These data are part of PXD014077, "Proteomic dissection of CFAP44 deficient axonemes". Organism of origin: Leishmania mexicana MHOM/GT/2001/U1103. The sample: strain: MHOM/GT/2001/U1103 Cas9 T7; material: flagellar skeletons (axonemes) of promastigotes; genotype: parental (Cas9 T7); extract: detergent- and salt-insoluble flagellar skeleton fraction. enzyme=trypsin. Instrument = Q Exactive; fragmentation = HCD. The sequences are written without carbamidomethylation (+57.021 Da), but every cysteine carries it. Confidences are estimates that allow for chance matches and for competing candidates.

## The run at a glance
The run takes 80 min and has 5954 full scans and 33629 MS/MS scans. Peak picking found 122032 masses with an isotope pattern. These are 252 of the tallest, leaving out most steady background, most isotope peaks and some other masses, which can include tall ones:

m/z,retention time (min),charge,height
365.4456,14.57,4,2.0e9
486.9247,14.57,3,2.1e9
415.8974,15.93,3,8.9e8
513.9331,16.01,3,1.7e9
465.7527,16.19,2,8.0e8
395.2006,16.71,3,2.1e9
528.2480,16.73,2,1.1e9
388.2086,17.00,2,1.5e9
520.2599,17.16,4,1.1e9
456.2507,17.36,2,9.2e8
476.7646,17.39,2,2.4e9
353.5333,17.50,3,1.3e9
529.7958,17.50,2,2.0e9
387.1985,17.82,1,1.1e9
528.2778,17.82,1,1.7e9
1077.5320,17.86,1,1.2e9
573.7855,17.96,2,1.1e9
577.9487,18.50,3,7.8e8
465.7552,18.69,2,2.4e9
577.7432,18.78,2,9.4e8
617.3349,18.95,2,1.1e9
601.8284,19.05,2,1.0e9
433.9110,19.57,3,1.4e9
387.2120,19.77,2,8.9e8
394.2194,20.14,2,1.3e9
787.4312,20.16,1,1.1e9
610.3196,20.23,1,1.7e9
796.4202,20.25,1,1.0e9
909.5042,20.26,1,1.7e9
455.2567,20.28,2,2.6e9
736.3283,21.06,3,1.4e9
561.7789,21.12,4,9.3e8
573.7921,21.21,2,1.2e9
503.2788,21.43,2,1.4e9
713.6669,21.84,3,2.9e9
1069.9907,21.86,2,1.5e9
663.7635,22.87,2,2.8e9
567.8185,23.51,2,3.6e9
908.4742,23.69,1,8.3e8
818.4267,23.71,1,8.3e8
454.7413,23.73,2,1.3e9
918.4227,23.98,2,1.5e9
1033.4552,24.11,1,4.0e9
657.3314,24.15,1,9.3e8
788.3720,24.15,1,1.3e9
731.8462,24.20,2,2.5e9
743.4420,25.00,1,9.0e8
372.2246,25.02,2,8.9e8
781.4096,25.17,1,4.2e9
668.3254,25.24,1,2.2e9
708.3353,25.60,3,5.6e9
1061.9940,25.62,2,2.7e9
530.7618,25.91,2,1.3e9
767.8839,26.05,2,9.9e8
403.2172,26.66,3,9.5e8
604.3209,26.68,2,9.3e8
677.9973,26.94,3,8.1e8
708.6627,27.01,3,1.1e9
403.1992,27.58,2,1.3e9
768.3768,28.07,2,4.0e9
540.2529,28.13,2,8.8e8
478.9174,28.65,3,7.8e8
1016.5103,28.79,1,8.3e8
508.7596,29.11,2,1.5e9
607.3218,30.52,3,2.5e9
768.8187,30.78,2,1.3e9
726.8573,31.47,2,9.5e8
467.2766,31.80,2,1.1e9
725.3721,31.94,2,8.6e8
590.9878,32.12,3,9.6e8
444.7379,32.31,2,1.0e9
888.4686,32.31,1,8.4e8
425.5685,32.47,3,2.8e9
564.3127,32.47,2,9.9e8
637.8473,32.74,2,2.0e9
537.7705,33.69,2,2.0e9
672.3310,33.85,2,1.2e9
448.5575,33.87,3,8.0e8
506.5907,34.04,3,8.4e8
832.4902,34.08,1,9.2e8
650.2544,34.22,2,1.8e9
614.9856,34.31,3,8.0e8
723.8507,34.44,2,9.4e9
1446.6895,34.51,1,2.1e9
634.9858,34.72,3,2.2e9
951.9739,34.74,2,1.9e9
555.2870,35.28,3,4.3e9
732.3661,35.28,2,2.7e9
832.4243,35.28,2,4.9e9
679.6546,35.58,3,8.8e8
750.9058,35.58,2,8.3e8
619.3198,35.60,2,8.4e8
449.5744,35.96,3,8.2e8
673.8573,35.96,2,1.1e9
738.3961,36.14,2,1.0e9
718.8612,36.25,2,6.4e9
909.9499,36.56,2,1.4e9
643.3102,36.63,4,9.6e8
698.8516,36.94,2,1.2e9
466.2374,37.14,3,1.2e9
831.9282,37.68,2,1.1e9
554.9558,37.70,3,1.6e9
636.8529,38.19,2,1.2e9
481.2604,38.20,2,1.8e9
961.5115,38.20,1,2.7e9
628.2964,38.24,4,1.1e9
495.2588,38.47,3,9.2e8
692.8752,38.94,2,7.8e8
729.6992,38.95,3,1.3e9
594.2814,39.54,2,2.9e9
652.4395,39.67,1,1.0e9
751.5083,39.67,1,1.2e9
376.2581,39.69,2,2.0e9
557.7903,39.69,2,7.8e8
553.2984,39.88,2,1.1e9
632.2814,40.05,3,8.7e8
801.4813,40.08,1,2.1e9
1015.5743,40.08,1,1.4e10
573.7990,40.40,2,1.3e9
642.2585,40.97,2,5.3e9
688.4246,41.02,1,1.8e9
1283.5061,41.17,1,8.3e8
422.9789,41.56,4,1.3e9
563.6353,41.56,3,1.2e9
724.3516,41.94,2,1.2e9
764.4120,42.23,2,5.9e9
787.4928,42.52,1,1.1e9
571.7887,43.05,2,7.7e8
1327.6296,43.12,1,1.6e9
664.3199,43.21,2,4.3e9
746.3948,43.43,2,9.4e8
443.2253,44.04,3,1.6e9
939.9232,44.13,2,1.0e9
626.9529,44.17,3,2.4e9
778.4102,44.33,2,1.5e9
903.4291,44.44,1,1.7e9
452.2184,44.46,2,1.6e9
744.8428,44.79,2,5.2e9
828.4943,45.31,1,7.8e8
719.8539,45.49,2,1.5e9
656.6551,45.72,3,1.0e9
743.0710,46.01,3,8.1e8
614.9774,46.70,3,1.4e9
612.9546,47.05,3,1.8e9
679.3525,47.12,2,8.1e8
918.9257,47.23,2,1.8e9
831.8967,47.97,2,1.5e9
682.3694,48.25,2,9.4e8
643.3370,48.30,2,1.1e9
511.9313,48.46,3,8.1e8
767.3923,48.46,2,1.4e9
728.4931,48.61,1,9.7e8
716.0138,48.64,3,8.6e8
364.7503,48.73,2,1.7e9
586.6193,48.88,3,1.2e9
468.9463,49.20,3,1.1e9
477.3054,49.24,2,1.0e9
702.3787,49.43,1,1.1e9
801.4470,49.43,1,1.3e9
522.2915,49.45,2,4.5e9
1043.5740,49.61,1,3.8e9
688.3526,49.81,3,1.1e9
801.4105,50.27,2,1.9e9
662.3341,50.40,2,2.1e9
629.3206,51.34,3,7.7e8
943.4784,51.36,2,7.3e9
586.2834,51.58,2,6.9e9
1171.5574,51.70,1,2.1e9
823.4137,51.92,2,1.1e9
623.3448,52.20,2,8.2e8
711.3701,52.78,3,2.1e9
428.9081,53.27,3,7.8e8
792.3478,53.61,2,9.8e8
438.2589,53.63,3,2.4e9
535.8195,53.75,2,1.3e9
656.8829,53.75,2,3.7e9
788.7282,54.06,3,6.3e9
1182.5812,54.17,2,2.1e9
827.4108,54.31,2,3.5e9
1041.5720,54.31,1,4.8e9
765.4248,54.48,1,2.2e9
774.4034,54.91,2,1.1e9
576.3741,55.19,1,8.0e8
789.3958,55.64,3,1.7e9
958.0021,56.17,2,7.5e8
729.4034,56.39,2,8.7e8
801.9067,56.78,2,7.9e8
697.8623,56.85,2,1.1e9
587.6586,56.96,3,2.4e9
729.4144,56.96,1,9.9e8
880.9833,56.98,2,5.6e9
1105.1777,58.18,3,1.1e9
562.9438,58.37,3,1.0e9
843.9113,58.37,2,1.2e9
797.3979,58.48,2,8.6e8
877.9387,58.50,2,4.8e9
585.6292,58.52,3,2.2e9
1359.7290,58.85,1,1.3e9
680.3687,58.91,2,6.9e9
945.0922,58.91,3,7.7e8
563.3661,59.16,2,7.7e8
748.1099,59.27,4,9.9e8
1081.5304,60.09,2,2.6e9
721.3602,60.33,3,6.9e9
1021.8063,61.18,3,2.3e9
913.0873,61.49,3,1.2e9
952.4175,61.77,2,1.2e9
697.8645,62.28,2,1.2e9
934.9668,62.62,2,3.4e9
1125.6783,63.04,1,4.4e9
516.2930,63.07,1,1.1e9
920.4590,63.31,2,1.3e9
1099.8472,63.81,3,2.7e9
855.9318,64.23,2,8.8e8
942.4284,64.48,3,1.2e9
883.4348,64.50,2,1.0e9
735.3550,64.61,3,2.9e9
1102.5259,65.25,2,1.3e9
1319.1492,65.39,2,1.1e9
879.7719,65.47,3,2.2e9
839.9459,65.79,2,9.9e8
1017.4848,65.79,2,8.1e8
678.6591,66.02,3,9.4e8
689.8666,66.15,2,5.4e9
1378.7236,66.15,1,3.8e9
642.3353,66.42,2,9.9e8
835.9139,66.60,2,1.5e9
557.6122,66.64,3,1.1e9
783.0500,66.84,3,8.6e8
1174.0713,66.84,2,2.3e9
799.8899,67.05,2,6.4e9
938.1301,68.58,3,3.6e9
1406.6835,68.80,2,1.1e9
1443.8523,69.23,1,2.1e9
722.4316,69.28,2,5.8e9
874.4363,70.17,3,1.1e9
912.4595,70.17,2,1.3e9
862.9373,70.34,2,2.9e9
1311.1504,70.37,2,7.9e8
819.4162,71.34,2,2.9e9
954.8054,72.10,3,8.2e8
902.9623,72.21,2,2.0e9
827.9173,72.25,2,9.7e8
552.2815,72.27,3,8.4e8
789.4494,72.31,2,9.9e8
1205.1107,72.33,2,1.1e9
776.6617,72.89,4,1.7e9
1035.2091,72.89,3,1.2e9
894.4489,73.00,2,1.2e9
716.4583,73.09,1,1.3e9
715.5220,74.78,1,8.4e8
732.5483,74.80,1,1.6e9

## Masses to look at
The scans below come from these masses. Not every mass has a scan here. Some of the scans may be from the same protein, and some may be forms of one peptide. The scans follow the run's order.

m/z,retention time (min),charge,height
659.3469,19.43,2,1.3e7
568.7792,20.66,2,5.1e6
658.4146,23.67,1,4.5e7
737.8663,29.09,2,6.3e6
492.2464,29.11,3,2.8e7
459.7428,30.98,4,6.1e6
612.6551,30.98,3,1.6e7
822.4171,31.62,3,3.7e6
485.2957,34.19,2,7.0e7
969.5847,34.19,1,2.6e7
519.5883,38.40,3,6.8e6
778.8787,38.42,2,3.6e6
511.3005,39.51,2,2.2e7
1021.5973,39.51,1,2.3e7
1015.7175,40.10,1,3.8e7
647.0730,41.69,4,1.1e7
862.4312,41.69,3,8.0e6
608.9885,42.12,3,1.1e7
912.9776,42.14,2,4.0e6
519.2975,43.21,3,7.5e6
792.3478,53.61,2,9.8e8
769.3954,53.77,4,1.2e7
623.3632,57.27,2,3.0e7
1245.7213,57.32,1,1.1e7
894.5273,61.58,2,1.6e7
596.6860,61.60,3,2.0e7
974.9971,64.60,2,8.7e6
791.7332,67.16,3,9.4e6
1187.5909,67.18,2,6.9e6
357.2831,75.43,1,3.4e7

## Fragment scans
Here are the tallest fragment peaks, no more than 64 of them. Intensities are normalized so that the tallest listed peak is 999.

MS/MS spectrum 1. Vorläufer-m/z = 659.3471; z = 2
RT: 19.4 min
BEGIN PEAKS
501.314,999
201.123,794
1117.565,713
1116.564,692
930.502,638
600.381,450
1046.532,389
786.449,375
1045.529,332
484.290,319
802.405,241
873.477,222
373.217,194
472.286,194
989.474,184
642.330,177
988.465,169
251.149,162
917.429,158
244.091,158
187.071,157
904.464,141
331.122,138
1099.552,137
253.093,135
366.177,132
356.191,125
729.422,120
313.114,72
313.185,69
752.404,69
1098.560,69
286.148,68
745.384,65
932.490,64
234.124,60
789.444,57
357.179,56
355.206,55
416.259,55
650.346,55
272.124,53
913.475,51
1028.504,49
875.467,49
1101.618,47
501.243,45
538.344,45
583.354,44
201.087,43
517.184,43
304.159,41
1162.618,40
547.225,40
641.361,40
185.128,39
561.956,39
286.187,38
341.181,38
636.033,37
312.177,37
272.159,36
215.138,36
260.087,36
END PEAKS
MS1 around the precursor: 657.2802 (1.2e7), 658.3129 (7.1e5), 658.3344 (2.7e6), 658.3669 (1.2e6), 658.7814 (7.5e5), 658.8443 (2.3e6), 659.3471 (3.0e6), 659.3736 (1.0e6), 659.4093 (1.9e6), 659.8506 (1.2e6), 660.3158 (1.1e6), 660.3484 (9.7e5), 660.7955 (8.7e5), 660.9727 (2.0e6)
Fragment ions: y4 = 501.314 | y5 +V = 600.381 | y6 +E = 729.422 | y7 +G = 786.449 | y8 +S = 873.477 | y9 +G = 930.502 | y10 +D = 1045.529 | y11 +A = 1116.564 | b2 +SI = 201.123 | b3 +A = 272.159 | y2-17 = 286.187 | y4-17 = 484.290 | y5-17 = 583.354 | y9-17 = 913.475 | y10-17 = 1028.504 | y11-18 = 1098.560 | internal IA = 185.128 | internal AD = 187.071 | internal ADG = 244.091 | internal DGS = 260.087 | internal ADGS = 331.122 | internal PTR = 355.206 | internal IADG = 357.179 | y10 isotope = 1046.532 | y11 isotope = 1117.565
Peptide call: SIADGSGEVPTRK with an M+1 precursor (0.99)
Protein: Nucleolar GTP-binding protein 1 (LMXM_32_1870, E9B423)

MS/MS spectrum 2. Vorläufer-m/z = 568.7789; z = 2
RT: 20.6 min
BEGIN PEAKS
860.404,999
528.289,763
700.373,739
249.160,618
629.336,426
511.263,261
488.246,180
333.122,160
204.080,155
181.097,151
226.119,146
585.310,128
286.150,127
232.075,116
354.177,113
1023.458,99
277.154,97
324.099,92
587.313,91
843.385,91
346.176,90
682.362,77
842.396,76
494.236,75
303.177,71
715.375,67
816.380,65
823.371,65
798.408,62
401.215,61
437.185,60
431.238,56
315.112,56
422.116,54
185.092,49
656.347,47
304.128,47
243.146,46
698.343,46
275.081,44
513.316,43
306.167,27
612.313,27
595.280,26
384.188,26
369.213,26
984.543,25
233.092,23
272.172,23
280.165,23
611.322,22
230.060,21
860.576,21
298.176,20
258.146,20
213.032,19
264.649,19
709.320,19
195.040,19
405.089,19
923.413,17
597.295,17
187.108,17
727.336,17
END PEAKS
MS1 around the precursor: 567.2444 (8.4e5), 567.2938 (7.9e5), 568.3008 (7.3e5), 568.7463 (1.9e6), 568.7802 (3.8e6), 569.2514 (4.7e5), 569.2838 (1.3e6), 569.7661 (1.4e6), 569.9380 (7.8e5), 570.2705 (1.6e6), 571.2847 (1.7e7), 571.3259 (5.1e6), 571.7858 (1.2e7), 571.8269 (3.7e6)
Fragment ions: y2 +QR = 303.177 | y3 +Q = 431.238 | y4 +P = 528.289 | y4^2+ = 264.649 | y5 +T = 629.336 | y6 +A = 700.373 | y7 +C = 860.404 | y8 +Y = 1023.458 | b2 +LY = 277.154 | b3 +C = 437.185 | y2-17 = 286.150 | y4-17 = 511.263 | y5-18 = 611.322 | y5-17 = 612.313 | y5-18^2+ = 306.167 | y6-18 = 682.362 | y7-18 = 842.396 | y7-17 = 843.385 | a2 = 249.160 | internal CA-28 = 204.080 | internal PQ = 226.119 | internal CA = 232.075 | internal CAT-18 = 315.112 | internal YC = 324.099 | internal CAT = 333.122 | internal PQQ = 354.177
Peptide call: LYCATPQQR (0.99)
Protein: Nucleolar GTP-binding protein 1 (LMXM_32_1870, E9B423)

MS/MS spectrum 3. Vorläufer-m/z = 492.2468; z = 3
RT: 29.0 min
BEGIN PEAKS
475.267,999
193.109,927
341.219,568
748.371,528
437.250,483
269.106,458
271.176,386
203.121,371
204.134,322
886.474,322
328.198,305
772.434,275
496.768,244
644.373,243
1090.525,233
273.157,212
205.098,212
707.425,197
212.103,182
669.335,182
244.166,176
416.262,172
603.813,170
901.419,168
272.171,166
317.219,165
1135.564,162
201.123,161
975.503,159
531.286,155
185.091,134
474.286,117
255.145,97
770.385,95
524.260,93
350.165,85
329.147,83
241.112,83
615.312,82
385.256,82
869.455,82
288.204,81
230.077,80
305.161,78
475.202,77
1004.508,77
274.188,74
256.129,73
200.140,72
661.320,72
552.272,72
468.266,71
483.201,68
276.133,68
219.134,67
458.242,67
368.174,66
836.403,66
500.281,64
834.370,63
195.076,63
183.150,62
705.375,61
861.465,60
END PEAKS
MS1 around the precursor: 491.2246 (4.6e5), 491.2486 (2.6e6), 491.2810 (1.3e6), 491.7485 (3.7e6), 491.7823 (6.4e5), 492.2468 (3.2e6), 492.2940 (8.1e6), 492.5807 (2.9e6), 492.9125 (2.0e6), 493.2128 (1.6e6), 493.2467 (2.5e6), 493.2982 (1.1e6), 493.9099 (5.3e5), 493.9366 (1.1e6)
Fragment ions: y2 +VR = 274.188 | y3 +Y = 437.250 | y4 +D = 552.272 | y8^2+ = 496.768 | y10^2+ +VD = 603.813 | y11^2+ +M = 669.335 | b2 +HM = 269.106 | b3 +V = 368.174 | b4 +D = 483.201 | y6-17 = 748.371 | y8-17 = 975.503 | y9-17 = 1090.525 | b3-18 = 350.165 | a2 = 241.112 | internal VDN = 329.147
Peptide call: HMVDNIGRDYVR (0.99)
Protein: Nucleolar GTP-binding protein 1 (LMXM_32_1870, E9B423)

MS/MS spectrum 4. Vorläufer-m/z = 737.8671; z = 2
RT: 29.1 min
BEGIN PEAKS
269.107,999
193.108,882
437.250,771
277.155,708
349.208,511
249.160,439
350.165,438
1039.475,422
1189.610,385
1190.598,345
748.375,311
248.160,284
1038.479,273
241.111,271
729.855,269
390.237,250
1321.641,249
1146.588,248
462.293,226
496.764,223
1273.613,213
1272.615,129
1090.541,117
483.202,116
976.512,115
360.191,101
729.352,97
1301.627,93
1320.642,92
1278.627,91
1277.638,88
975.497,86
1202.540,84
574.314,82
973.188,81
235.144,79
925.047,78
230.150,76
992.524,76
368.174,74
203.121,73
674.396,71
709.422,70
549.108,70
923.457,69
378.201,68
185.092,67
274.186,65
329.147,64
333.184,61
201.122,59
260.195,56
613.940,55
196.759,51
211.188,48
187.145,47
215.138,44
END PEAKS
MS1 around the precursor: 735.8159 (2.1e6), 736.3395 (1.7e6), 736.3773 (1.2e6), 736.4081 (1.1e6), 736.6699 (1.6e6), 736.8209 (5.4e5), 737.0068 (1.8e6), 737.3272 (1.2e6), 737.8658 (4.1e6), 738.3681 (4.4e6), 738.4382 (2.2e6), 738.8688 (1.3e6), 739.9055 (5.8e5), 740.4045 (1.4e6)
The same neutral mass as scan 3, at another charge and at about the same time. Recurring here: that scan's b2, b3, b4, y2, y3 and y8^2+.
Fragment ions: y2 +VR = 274.186 | y3 +Y = 437.250 | y8 = 992.524 | y8^2+ = 496.764 | b2 +HM = 269.107 | b3 +V = 368.174 | b4 +D = 483.202 | b8 = 923.457 | b9 +D = 1038.479 | y6-17 = 748.375 | y8-17 = 975.497 | y11-17 = 1320.642 | b3-18 = 350.165 | a2 = 241.111 | p-17^2+ = 729.352 | internal VDN = 329.147
Peptide call: HMVDNIGRDYVR (0.99)
Protein: Nucleolar GTP-binding protein 1 (LMXM_32_1870, E9B423)

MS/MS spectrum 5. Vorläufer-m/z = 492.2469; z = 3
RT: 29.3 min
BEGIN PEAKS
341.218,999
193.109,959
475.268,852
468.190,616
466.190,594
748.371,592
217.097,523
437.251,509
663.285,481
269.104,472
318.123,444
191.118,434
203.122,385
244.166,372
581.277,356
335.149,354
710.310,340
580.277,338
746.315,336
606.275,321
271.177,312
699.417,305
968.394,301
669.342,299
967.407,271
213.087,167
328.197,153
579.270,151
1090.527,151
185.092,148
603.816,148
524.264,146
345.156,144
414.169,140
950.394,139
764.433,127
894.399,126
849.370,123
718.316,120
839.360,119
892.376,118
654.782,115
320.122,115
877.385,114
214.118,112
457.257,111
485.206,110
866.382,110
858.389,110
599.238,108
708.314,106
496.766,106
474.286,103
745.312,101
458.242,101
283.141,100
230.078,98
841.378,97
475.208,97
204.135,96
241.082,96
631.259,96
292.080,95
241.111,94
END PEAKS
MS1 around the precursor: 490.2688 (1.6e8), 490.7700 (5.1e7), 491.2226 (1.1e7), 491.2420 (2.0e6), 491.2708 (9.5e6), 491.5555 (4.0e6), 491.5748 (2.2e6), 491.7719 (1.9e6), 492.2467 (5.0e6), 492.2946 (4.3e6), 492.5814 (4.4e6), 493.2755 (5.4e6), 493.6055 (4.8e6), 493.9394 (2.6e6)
The same precursor as scan 3 and at about the same time. Recurring here: that scan's b2, y3, y8^2+, y10^2+ and y11^2+.
Fragment ions: y3 +YVR = 437.251 | y8^2+ = 496.766 | y10^2+ +VD = 603.816 | y11^2+ +M = 669.342 | b2 +HM = 269.104 | y6-17 = 748.371 | y9-17 = 1090.527 | a2 = 241.111
Peptide call: HMVDNIGRDYVR (0.90)
Protein: Nucleolar GTP-binding protein 1 (LMXM_32_1870, E9B423)

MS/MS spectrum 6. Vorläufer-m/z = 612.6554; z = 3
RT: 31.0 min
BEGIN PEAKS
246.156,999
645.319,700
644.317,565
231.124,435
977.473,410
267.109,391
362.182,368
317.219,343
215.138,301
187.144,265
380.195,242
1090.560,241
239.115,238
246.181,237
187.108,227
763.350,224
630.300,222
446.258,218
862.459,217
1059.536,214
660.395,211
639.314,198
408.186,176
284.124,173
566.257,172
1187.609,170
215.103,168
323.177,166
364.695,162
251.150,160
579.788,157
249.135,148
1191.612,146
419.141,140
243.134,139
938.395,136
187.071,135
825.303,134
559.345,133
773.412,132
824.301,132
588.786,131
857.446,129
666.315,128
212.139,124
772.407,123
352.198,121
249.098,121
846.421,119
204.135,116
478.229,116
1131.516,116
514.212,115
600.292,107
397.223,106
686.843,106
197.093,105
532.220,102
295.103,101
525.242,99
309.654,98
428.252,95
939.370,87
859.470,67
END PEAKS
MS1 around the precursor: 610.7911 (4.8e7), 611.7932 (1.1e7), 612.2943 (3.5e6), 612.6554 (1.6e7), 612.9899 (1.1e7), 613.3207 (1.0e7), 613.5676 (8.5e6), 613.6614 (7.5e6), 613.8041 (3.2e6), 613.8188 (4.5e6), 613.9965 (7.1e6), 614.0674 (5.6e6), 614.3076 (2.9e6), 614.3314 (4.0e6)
Fragment ions: y2 +VK = 246.181 | y3 +A = 317.219 | y4 +E = 446.258 | y5 +L = 559.345 | y6 +T = 660.395 | y8 +SD = 862.459 | y9 +D = 977.473 | y10 +L = 1090.560 | y11 +T = 1191.612 | b5^2+ = 323.177 | b7 +TL = 859.470 | b10^2+ +DSD = 588.786 | b11^2+ +T = 639.314 | y4-18 = 428.252 | b2-17 = 249.135 | b6-18^2+ = 364.695 | b10-18^2+ = 579.788 | b11-18^2+ = 630.300 | b12-18^2+ = 686.843 | internal LHT = 352.198 | internal HEL-18 = 362.182 | internal HEL = 380.195 | internal DSDT = 419.141
Peptide call: KHELHTLDSDTLEAVK (0.99)
Protein: Nucleolar GTP-binding protein 1 (LMXM_32_1870, E9B423)

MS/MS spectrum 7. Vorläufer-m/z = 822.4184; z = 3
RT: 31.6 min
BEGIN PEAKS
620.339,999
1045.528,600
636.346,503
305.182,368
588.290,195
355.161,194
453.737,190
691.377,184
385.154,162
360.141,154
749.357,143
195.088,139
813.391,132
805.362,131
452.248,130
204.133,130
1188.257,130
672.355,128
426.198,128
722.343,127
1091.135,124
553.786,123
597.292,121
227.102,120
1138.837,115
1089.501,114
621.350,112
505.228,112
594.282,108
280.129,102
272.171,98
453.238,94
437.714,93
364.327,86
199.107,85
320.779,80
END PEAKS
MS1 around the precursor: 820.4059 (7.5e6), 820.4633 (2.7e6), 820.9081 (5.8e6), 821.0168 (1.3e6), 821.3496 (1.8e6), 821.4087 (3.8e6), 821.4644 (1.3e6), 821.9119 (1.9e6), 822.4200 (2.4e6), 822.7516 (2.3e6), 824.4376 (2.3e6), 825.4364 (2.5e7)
Fragment ions: y2 +GK = 204.133 | y3 +T = 305.182 | y4 +F = 452.248 | y6 +PA = 620.339 | y7 +A = 691.377 | y10 +PEQ = 1045.528 | b6 = 672.355 | b8^2+ +PH = 453.737 | b11^2+ +AES = 597.292 | b11-18^2+ = 588.290 | internal EP-28 = 199.107 | internal EP = 227.102 | internal QPE = 355.161 | internal PEQA = 426.198
Peptide call: TAIKEEPHAESVQPEQAPAFTGK (0.90)
Protein: DOP1 N-terminal domain-containing protein (LMXM_31_3410, E9B3C4)

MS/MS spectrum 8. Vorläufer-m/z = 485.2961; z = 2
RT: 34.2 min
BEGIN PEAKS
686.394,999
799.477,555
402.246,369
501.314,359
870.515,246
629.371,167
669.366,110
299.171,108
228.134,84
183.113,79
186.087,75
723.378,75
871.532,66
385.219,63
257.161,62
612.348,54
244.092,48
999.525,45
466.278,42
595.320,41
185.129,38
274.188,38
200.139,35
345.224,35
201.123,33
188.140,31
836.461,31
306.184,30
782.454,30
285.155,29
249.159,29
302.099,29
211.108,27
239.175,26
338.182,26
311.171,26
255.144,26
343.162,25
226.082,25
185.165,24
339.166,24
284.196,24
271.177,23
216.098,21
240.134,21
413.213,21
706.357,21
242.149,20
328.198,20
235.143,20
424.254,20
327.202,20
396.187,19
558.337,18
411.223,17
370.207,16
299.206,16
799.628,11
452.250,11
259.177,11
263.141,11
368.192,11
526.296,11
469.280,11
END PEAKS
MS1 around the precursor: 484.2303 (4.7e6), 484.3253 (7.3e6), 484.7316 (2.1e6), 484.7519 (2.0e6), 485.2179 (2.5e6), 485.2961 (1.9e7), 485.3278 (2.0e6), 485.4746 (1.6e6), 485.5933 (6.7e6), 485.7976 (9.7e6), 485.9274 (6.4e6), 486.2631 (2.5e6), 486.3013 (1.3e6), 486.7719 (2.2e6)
Fragment ions: y2 +VR = 274.188 | y3 +A = 345.224 | y4 +G = 402.246 | y5 +V = 501.314 | y6 +Q = 629.371 | y7 +G = 686.394 | y8 +L = 799.477 | y9 +A = 870.515 | b3 +VAL = 284.196 | b5 +GQ = 469.280 | y2-17 = 257.161 | y3-17 = 328.198 | y4-17 = 385.219 | y6-17 = 612.348 | y7-17 = 669.366 | y8-17 = 782.454 | b5-17 = 452.250 | internal AL = 185.129 | internal GQ = 186.087 | internal ALG = 242.149 | internal GQV = 285.155 | internal LGQ = 299.171 | internal VGAV = 327.202 | internal ALGQ = 370.207
Peptide call: VALGQVGAVR (0.99)
Protein: Nucleolar GTP-binding protein 1 (LMXM_32_1870, E9B423)
Likely also present: LNEVYIQEYRK, 3+, precursor 485.59. Ions: b2 = 228.134 | y3 = 466.278 | y4 = 595.320 | y5 = 723.378 | y6 = 836.461 | y7 = 999.525

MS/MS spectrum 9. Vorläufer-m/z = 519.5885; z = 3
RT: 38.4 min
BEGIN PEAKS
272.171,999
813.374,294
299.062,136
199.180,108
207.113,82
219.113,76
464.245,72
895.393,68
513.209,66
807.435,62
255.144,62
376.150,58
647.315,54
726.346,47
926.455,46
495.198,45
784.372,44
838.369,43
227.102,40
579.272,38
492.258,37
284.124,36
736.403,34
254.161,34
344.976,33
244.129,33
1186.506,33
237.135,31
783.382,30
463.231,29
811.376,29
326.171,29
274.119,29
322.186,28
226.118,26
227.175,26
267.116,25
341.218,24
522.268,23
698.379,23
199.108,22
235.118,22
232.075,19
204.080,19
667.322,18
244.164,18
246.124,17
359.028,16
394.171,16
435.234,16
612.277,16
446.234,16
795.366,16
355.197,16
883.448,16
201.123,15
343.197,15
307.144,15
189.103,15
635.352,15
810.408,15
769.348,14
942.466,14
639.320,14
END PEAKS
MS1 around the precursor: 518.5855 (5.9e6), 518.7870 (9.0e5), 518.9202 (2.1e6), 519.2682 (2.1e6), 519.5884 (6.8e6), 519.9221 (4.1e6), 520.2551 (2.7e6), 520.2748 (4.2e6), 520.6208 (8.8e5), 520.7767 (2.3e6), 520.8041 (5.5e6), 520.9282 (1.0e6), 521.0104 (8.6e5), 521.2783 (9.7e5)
Fragment ions: y2 +PR = 272.171 | y5 +PYD = 647.315 | y6 +H = 784.372 | y7 +V = 883.448 | b3 +VGS = 244.129 | y2-18 = 254.161 | y2-17 = 255.144 | b3-18 = 226.118 | internal GPE = 284.124 | internal PEV = 326.171 | internal PYD = 376.150 | internal PEVH = 463.231 | internal HPYD = 513.209
Peptide call: VGSFGPEVHPYDPR (0.90)
Protein: Derlin (LMXM_19_0130, E9ARW4)

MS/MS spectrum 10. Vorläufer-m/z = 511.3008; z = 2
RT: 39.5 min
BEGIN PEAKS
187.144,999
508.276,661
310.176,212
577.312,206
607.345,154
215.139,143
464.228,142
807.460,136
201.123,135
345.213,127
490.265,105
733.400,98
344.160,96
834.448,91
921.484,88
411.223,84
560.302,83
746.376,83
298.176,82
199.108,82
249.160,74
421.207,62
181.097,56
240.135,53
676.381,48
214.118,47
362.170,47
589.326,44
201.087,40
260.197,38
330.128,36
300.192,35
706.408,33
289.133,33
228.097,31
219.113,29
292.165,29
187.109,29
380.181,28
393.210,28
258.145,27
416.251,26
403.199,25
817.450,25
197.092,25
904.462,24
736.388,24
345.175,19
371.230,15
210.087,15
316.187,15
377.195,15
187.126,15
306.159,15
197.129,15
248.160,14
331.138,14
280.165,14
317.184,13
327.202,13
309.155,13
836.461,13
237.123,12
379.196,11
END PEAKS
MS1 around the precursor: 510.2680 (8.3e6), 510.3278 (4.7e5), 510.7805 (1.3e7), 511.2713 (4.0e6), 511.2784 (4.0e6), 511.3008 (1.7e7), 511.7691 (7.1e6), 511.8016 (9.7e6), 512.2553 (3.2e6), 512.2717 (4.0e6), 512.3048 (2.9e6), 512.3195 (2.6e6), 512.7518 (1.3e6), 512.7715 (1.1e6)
Fragment ions: y2 +YK = 310.176 | y3 +T = 411.223 | y4 +P = 508.276 | y5 +V = 607.345 | y6 +V = 706.408 | y7 +T = 807.460 | b2 +TI = 215.139 | b3 +T = 316.187 | y2-18 = 292.165 | y3-18 = 393.210 | y4-18 = 490.265 | b2-18 = 197.129 | b3-18 = 298.176 | a2 = 187.144 | internal PT-18 = 181.097 | internal PT = 199.108 | internal TV = 201.123 | internal TVV = 300.192 | internal PTY-18 = 344.160 | internal PTY = 362.170
Peptide call: TITVVPTYK (0.99)
Protein: Nucleolar GTP-binding protein 1 (LMXM_32_1870, E9B423)
Likely also present: VSTGVLSAMR, 2+, precursor 510.78. Ions: b2 = 187.109 | y2 = 306.159 | b4 = 345.175 | y3 = 377.195 | y4 = 464.228 | y5 = 577.312 | y6 = 676.381 | y7 = 733.400 | y8 = 834.448 | y9 = 921.484

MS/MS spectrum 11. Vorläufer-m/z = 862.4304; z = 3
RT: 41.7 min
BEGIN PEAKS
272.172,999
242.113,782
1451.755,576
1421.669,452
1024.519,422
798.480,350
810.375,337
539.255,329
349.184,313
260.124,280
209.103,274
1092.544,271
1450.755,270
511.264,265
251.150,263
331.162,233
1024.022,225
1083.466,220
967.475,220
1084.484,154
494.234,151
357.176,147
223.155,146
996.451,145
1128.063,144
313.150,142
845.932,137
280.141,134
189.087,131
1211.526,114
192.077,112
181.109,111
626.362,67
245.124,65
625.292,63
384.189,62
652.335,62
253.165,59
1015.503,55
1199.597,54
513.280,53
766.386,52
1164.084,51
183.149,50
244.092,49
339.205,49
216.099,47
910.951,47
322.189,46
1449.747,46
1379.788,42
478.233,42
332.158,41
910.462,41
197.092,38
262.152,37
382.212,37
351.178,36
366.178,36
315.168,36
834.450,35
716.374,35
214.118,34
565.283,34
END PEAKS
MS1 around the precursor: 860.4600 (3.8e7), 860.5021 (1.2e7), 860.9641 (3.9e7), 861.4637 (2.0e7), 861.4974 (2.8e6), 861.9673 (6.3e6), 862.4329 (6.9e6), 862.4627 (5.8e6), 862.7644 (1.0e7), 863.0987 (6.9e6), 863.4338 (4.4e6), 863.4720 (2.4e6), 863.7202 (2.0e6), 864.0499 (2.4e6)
Fragment ions: y2 +SR = 262.152 | y3 +S = 349.184 | y4 +E = 478.233 | y5 +F = 625.292 | y5^2+ = 313.150 | y8 +GGA = 810.375 | y10 +GE = 996.451 | y11 +S = 1083.466 | y12 +Q = 1211.526 | y14 +PL = 1421.669 | y16^2+ +LR = 845.932 | y17^2+ +E = 910.462 | y18^2+ +N = 967.475 | y19^2+ +L = 1024.022 | y20^2+ +H = 1092.544 | y21^2+ +A = 1128.063 | b2 +ST = 189.087 | b3 +A = 260.124 | b4 +A = 331.162 | b6 +AH = 539.255 | b7 +L = 652.335 | b8 +N = 766.386 | y2-17 = 245.124 | y3-17 = 332.158 | y19-17^2+ = 1015.503 | b3-18 = 242.113 | b5-18 = 384.189 | a6 = 511.264 | internal AH-28 = 181.109 | internal AH = 209.103 | internal AAA = 214.118 | internal QS = 216.099 | internal HL-28 = 223.155 | internal NE = 244.092 | internal HL = 251.150 | internal AAH = 280.141 | internal TAAA = 315.168 | internal AHL = 322.189 | internal PLQ = 339.205 | internal AAAH = 351.178 | internal LNE = 357.176 | internal HLNE = 494.234 | internal NELR = 513.280 | y19^2+ isotope = 1024.519
Peptide call: STAAAHLNELRPLQSGEGGAFESSR (0.99)
Protein: Sas10 C-terminal domain-containing protein (LMXM_28_0720, E9AZN4)

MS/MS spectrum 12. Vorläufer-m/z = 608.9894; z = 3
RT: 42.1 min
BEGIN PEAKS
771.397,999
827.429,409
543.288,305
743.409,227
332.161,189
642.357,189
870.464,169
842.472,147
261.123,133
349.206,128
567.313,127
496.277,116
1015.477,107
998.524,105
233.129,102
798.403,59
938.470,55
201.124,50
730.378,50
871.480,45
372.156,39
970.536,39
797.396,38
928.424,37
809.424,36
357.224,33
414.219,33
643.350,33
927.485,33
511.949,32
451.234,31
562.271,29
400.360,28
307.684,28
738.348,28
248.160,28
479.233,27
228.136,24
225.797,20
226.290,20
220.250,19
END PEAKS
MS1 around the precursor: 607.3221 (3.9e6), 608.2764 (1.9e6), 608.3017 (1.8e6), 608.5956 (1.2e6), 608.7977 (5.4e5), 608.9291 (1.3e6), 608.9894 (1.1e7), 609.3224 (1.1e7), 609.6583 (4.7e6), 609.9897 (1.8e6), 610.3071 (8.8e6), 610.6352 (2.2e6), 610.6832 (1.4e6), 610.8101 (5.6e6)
Fragment ions: y2 +TK = 248.160 | y3 +T = 349.206 | y4 +F = 496.277 | y5 +A = 567.313 | y6 +Y = 730.378 | y7 +P = 827.429 | y7^2+ = 414.219 | b2 +VT = 201.124 | b3 +R = 357.224 | b5 +AD = 543.288 | b6 +V = 642.357 | b7 +E = 771.397 | b8 +V = 870.464 | b9 +Q = 998.524 | y7-18 = 809.424 | y8-17 = 938.470 | a7 = 743.409 | a8 = 842.472 | a9 = 970.536 | internal VQ = 228.136 | internal PY-28 = 233.129 | internal PY = 261.123 | internal PYA = 332.161
Peptide call: VTRADVEVQPYAFTTK (0.99)
Protein: Nucleolar GTP-binding protein 1 (LMXM_32_1870, E9B423)

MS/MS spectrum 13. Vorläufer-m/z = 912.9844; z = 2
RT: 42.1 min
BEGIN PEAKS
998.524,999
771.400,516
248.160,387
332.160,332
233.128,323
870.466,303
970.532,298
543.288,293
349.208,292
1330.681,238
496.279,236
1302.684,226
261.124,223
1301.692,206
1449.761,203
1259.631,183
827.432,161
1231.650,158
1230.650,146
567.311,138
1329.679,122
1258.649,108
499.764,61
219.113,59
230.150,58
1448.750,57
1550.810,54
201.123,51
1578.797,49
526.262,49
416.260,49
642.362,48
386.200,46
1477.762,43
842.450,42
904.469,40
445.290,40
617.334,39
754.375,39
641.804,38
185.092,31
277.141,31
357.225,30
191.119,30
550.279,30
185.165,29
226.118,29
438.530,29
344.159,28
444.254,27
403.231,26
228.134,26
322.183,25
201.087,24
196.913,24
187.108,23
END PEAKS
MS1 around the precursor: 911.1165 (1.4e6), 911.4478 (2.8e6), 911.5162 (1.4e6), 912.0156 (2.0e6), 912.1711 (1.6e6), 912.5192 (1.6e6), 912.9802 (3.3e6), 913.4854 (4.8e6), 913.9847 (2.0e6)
Same neutral mass as scan 12, in a different charge state and at about the same time. Recurring here: that scan's b7, b8, b9, y2, y3, y4, y5 and y7.
Fragment ions: y2 +TK = 248.160 | y3 +T = 349.208 | y4 +F = 496.279 | y5 +A = 567.311 | y7 +PY = 827.432 | b2 +VT = 201.123 | b3 +R = 357.225 | b5 +AD = 543.288 | b6 +V = 642.362 | b7 +E = 771.400 | b8 +V = 870.466 | b9 +Q = 998.524 | b9^2+ = 499.764 | b11 +PY = 1258.649 | b12 +A = 1329.679 | y2-18 = 230.150 | b5-17 = 526.262 | b7-17 = 754.375 | a9 = 970.532 | a11 = 1230.650 | a12 = 1301.692 | p-17^2+ = 904.469 | internal AF-28 = 191.119 | internal AF = 219.113 | internal QP = 226.118 | internal VQ = 228.134 | internal PY-28 = 233.128 | internal PY = 261.124 | internal PYA = 332.160 | a11 isotope = 1231.650 | a12 isotope = 1302.684
Peptide call: VTRADVEVQPYAFTTK (0.90)
Protein: Nucleolar GTP-binding protein 1 (LMXM_32_1870, E9B423)

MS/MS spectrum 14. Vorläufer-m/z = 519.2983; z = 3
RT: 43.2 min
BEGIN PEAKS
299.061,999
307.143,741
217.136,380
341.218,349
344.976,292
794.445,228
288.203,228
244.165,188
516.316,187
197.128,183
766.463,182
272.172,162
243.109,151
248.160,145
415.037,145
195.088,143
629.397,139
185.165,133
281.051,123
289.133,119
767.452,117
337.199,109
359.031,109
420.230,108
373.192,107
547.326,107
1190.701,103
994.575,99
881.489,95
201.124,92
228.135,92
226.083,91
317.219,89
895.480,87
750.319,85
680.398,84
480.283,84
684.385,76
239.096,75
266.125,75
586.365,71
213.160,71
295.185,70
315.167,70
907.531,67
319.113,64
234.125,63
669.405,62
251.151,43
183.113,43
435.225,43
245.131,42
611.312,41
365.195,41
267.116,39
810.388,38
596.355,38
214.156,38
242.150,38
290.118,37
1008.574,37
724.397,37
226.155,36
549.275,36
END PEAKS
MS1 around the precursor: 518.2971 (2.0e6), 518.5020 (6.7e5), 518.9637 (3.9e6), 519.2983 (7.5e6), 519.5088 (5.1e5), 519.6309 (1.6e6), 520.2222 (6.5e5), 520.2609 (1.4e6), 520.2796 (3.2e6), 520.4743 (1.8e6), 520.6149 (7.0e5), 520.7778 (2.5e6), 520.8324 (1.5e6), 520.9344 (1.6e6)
Fragment ions: y2 +IR = 288.203 | y4 +VE = 516.316 | y5 +L = 629.397 | y6 +H = 766.463 | y7 +D = 881.489 | y8 +I = 994.575 | y9^2+ +V = 547.326 | y10 +P = 1190.701 | b3 +VAG = 228.135 | b4 +H = 365.195 | y12-17^2+ = 684.385 | a4 = 337.199
Peptide call: VAGHPVIDHLVEIR with an M+1 precursor (0.99)
Protein: Sas10 C-terminal domain-containing protein (LMXM_28_0720, E9AZN4)

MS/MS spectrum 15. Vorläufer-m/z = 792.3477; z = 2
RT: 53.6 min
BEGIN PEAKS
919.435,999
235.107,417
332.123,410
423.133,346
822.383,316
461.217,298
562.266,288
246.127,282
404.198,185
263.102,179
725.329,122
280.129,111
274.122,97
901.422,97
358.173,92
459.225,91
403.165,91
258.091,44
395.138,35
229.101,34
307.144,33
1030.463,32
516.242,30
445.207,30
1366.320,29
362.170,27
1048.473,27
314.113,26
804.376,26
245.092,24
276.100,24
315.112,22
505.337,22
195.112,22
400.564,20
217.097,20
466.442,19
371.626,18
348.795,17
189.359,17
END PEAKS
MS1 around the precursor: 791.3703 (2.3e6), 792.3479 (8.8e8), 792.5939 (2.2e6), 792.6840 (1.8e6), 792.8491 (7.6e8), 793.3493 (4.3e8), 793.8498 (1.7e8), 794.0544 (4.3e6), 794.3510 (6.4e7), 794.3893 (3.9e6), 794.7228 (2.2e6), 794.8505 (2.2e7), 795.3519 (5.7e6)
Fragment ions: no assignments
Peptide call: unassigned

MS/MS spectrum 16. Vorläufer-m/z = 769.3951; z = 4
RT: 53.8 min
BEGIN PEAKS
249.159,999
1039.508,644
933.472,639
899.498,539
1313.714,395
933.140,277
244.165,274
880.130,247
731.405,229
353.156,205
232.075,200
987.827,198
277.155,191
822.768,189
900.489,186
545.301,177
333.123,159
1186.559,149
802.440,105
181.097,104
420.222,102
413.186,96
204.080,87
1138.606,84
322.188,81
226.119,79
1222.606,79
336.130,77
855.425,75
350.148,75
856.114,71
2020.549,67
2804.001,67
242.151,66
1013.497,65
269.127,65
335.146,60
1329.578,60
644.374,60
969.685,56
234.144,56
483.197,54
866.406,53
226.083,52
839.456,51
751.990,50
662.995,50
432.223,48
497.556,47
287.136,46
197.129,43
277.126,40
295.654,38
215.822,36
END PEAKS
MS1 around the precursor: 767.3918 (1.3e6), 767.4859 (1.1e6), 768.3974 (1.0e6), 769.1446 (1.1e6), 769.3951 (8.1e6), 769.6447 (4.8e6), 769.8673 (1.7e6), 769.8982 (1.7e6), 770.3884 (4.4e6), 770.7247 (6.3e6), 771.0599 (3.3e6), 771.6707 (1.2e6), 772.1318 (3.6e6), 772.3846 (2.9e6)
Fragment ions: y3 +QER = 432.223 | y4 +L = 545.301 | y5 +V = 644.374 | y6 +S = 731.405 | y7 +A = 802.440 | y8 +P = 899.498 | y12 = 1313.714 | y22^3+ = 856.114 | y24^3+ +CA = 933.140 | b2 +LY = 277.155 | y2-17 = 287.136 | a2 = 249.159 | internal CAT = 333.123 | y24^3+ isotope = 933.472
Peptide call: LYCATPQQRDELERPAFVPASVLQER with an M+1 precursor (0.90)
Protein: Nucleolar GTP-binding protein 1 (LMXM_32_1870, E9B423)

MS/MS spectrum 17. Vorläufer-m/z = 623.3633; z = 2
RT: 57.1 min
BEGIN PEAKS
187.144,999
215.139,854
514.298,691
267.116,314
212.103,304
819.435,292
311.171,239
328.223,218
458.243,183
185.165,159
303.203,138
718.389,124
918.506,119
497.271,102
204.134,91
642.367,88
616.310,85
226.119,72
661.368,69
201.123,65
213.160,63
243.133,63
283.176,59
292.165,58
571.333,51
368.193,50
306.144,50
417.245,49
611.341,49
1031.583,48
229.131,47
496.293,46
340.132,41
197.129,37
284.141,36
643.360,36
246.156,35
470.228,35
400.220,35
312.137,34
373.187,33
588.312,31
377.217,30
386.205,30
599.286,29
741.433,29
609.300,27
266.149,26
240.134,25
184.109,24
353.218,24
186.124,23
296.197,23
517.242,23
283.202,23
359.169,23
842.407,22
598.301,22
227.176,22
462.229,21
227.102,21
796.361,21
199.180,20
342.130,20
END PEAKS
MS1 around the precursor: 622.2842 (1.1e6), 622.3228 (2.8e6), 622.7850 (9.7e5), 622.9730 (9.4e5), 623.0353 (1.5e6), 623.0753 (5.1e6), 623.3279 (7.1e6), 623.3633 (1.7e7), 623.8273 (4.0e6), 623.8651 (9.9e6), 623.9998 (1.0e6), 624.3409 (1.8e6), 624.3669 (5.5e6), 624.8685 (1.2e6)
Fragment ions: y2 +GK = 204.134 | y3 +V = 303.203 | y4 +N = 417.245 | y5 +P = 514.298 | y6 +F = 661.368 | y7 +G = 718.389 | y8 +T = 819.435 | y9 +V = 918.506 | y10 +L = 1031.583 | b2 +TL = 215.139 | b3 +L = 328.223 | y2-18 = 186.124 | y4-17 = 400.220 | y5-17 = 497.271 | b2-18 = 197.129 | a2 = 187.144 | internal PN-28 = 184.109 | internal LV-28 = 185.165 | internal LL-28 = 199.180 | internal VT = 201.123 | internal PN = 212.103 | internal LV = 213.160 | internal LL = 227.176 | internal TGF = 306.144 | internal PNV = 311.171 | internal FPN = 359.169 | internal PNVG = 368.193 | internal FPNV = 458.243
Peptide call: TLLVTGFPNVGK (0.99)
Protein: Nucleolar GTP-binding protein 1 (LMXM_32_1870, E9B423)

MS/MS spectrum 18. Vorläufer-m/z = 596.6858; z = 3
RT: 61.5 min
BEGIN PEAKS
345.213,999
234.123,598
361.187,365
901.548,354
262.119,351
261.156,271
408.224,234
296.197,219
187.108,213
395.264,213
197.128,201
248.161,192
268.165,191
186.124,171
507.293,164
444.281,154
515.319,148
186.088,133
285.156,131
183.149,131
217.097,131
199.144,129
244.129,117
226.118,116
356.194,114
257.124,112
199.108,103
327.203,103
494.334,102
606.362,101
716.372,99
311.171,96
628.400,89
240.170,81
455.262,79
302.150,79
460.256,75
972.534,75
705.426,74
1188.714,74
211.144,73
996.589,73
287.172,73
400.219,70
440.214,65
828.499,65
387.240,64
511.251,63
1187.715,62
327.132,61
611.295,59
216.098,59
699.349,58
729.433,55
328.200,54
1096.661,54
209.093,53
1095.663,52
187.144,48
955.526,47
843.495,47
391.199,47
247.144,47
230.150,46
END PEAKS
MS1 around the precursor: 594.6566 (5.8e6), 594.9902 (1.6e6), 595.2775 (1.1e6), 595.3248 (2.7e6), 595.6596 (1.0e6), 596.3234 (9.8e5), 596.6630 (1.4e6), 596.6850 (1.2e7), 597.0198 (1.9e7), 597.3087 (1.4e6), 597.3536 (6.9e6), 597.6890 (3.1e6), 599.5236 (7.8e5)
Fragment ions: y2 +NK = 261.156 | y3 +F = 408.224 | y4 +V = 507.293 | y5 +V = 606.362 | y6 +V = 705.426 | y8 +PV = 901.548 | y11 +TGK = 1187.715 | b2 +SV = 187.108 | b3 +G = 244.129 | y3-17 = 391.199 | b3-18 = 226.118 | internal GPL = 268.165 | internal TGK = 287.172 | internal PVV = 296.197 | internal PVVV = 395.264 | internal PVVVV = 494.334 | y11 isotope = 1188.714
Peptide call: SVGPLFTGKPVVVVFNK (0.99)
Protein: Nucleolar GTP-binding protein 1 (LMXM_32_1870, E9B423)
Likely also present: NFVVANAVENTLAVPTK, 3+, precursor 596.33. Ions: y2 = 248.161 | b2 = 262.119 | y3 = 345.213 | b3 = 361.187 | y4 = 444.281 | b4 = 460.256 | y5 = 515.319 | y6 = 628.400 | b7 = 716.372 | y8 = 843.495 | y9 = 972.534

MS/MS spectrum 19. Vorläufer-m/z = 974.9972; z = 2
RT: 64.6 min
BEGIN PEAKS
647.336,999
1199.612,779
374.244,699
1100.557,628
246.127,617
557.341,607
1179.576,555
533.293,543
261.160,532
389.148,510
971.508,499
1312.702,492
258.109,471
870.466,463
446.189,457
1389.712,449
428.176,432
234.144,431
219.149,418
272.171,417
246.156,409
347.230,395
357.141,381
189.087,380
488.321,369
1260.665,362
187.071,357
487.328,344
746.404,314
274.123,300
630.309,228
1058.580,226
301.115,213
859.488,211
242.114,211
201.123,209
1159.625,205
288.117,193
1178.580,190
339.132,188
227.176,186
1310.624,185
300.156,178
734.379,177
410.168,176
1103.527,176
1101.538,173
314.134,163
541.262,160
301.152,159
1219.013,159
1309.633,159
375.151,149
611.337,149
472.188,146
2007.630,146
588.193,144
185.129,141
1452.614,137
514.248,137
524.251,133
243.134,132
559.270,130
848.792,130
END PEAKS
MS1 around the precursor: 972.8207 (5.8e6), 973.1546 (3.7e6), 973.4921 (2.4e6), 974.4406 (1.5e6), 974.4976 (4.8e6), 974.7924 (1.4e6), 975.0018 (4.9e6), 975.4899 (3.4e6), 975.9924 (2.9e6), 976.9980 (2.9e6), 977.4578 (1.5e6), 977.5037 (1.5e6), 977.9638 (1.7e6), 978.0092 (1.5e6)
Fragment ions: y2 +PR = 272.171 | y5 +VSV = 557.341 | y8 +PTD = 870.466 | y9 +T = 971.508 | y10 +E = 1100.557 | y11 +V = 1199.612 | y12 +L = 1312.702 | b2 +CL = 274.123 | b3 +D = 389.148 | b4-18 = 472.188 | a2 = 246.127 | internal TPT = 300.156 | internal PTD = 314.134
Peptide call: CLDTFLVETPTDVSVPR (0.90)
Protein: DOP1 N-terminal domain-containing protein (LMXM_31_3410, E9B3C4)
Likely also present: STADALETTAQLVNGELSK, 2+, precursor 974.50. Ions: b2 = 189.087 | y2 = 234.144 | y3 = 347.230 | b4 = 375.151 | b5 = 446.189 | y5 = 533.293 | b6 = 559.270 | y6 = 647.336 | y7 = 746.404 | y8 = 859.488 | y10 = 1058.580 | y11 = 1159.625 | y13 = 1389.712

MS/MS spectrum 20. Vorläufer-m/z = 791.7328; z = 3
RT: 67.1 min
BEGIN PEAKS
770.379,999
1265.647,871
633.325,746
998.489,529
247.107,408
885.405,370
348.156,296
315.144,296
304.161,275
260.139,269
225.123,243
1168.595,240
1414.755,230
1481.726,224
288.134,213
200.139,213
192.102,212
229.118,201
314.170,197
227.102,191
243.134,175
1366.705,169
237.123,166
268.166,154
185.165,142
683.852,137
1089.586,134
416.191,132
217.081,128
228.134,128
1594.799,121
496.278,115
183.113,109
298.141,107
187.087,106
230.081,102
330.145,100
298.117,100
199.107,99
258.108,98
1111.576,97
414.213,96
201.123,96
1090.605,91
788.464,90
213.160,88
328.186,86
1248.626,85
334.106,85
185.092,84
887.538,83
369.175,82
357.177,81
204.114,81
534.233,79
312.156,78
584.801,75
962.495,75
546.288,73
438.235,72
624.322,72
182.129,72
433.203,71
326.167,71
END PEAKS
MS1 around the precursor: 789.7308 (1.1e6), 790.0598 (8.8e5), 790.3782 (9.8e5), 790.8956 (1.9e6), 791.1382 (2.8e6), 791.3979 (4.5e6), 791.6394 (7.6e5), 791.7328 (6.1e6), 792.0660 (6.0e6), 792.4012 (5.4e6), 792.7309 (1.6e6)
Fragment ions: y2 +ER = 304.161 | y3 +E = 433.203 | y4 +L = 546.288 | y5 +S = 633.325 | y6 +H = 770.379 | y7 +D = 885.405 | y8 +L = 998.489 | y9 +I = 1111.576 | y10 +G = 1168.595 | y10^2+ = 584.801 | y11 +P = 1265.647 | y12 +T = 1366.705 | y12^2+ = 683.852 | y13 +D = 1481.726 | y14 +I = 1594.799 | y11-17 = 1248.626 | y11-18^2+ = 624.322 | b2-18 = 247.107 | b3-18 = 348.156 | b4-18 = 534.233 | a2 = 237.123 | internal SL-18 = 183.113 | internal VI-28 = 185.165 | internal TP = 199.107 | internal QV-28 = 200.139 | internal SL = 201.123 | internal VI = 213.160 | internal DT = 217.081 | internal LE-18 = 225.123 | internal QV = 228.134 | internal ID = 229.118 | internal LE = 243.134 | internal TW-28 = 260.139 | internal PGI = 268.166 | internal TW = 288.134 | internal WQ = 315.144 | internal VID = 328.186 | internal WQV = 414.213 | internal TWQ = 416.191 | internal PGILD = 496.278
Peptide call: YTTWQVIDTPGILDHSLEER (0.99)
Protein: Nucleolar GTP-binding protein 1 (LMXM_32_1870, E9B423)

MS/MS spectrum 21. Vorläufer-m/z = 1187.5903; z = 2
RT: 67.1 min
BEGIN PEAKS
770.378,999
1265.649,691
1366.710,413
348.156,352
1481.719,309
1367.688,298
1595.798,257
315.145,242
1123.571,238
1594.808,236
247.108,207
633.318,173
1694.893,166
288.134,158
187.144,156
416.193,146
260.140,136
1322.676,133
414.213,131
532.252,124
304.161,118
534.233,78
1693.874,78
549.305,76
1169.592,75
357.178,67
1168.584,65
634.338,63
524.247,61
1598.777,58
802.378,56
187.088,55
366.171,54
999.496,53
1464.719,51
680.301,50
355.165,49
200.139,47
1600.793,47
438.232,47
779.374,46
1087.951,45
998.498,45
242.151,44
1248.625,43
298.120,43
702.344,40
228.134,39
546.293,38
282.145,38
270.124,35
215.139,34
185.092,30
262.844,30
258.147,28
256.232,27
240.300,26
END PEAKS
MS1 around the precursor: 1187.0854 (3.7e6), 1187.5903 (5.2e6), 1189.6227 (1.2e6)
Fragment ions: y2 +ER = 304.161 | y4 +LE = 546.293 | y5 +S = 633.318 | y6 +H = 770.378 | y8 +LD = 998.498 | y10 +GI = 1168.584 | y11 +P = 1265.649 | y12 +T = 1366.710 | y13 +D = 1481.719 | y14 +I = 1594.808 | y15 +V = 1693.874 | b3 +YTT = 366.171 | b5 +WQ = 680.301 | b6 +V = 779.374 | y11-17 = 1248.625 | y13-17 = 1464.719 | b2-18 = 247.108 | b3-18 = 348.156 | b4-18 = 534.233 | internal QV-28 = 200.139 | internal QV = 228.134 | internal TW-28 = 260.140 | internal TW-18 = 270.124 | internal TW = 288.134 | internal WQ = 315.145 | internal WQV = 414.213 | internal TWQ = 416.193 | y8 isotope = 999.496 | y10 isotope = 1169.592 | y14 isotope = 1595.798
Peptide call: YTTWQVIDTPGILDHSLEER with an M+1 precursor (0.99)
Protein: Nucleolar GTP-binding protein 1 (LMXM_32_1870, E9B423)

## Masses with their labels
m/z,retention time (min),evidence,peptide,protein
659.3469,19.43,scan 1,SIADGSGEVPTRK with an M+1 precursor,Nucleolar GTP-binding protein 1 (E9B423)
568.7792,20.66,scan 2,LYCATPQQR,Nucleolar GTP-binding protein 1 (E9B423)
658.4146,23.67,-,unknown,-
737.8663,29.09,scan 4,HMVDNIGRDYVR,Nucleolar GTP-binding protein 1 (E9B423)
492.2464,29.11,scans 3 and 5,HMVDNIGRDYVR,Nucleolar GTP-binding protein 1 (E9B423)
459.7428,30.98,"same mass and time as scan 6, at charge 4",KHELHTLDSDTLEAVK,Nucleolar GTP-binding protein 1 (E9B423)
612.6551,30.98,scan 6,KHELHTLDSDTLEAVK,Nucleolar GTP-binding protein 1 (E9B423)
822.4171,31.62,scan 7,TAIKEEPHAESVQPEQAPAFTGK,DOP1 N-terminal domain-containing protein (E9B3C4)
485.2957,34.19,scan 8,VALGQVGAVR,Nucleolar GTP-binding protein 1 (E9B423)
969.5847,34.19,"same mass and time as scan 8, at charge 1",VALGQVGAVR,Nucleolar GTP-binding protein 1 (E9B423)
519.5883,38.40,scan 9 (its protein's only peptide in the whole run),VGSFGPEVHPYDPR,Derlin (E9ARW4) (rests on one peptide)
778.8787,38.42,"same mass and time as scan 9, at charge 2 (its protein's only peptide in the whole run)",VGSFGPEVHPYDPR,Derlin (E9ARW4) (rests on one peptide)
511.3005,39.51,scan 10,TITVVPTYK,Nucleolar GTP-binding protein 1 (E9B423)
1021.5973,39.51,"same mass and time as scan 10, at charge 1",TITVVPTYK,Nucleolar GTP-binding protein 1 (E9B423)
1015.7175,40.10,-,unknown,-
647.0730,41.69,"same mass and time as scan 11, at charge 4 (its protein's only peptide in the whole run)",STAAAHLNELRPLQSGEGGAFESSR,Sas10 C-terminal domain-containing protein (E9AZN4) (rests on one peptide)
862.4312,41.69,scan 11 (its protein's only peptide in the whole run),STAAAHLNELRPLQSGEGGAFESSR,Sas10 C-terminal domain-containing protein (E9AZN4) (rests on one peptide)
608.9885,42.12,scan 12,VTRADVEVQPYAFTTK,Nucleolar GTP-binding protein 1 (E9B423)
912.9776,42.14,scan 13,VTRADVEVQPYAFTTK,Nucleolar GTP-binding protein 1 (E9B423)
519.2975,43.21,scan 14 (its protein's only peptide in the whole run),VAGHPVIDHLVEIR with an M+1 precursor,Sas10 C-terminal domain-containing protein (E9AZN4) (rests on one peptide)
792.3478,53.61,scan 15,unknown,-
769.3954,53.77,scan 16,LYCATPQQRDELERPAFVPASVLQER with an M+1 precursor,Nucleolar GTP-binding protein 1 (E9B423)
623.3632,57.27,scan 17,TLLVTGFPNVGK,Nucleolar GTP-binding protein 1 (E9B423)
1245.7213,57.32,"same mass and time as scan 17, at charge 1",TLLVTGFPNVGK,Nucleolar GTP-binding protein 1 (E9B423)
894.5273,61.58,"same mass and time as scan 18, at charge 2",SVGPLFTGKPVVVVFNK,Nucleolar GTP-binding protein 1 (E9B423)
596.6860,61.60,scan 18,SVGPLFTGKPVVVVFNK,Nucleolar GTP-binding protein 1 (E9B423)
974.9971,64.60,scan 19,CLDTFLVETPTDVSVPR,DOP1 N-terminal domain-containing protein (E9B3C4)
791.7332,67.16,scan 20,YTTWQVIDTPGILDHSLEER,Nucleolar GTP-binding protein 1 (E9B423)
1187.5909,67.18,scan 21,YTTWQVIDTPGILDHSLEER with an M+1 precursor,Nucleolar GTP-binding protein 1 (E9B423)
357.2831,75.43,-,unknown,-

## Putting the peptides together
- Scans 1, 2, 3, 4, 5, 6, 8, 10, 12, 13, 16, 17, 18, 20 and 21: 11 peptides of Nucleolar GTP-binding protein 1 (LMXM_32_1870, E9B423). These scans cover residues 9-17, 95-116, 171-182, 189-204, 215-234, 275-291, 362-387, 475-490 and 536-548 of its 652 residues.
- Scans 7 and 19: 2 peptides of DOP1 N-terminal domain-containing protein (LMXM_31_3410, E9B3C4). These scans cover residues 1179-1195 and 2069-2091 of its 2781 residues.
- Scans 11 and 14: 2 peptides of Sas10 C-terminal domain-containing protein (LMXM_28_0720, E9AZN4). These scans cover residues 231-244 and 269-293 of its 560 residues.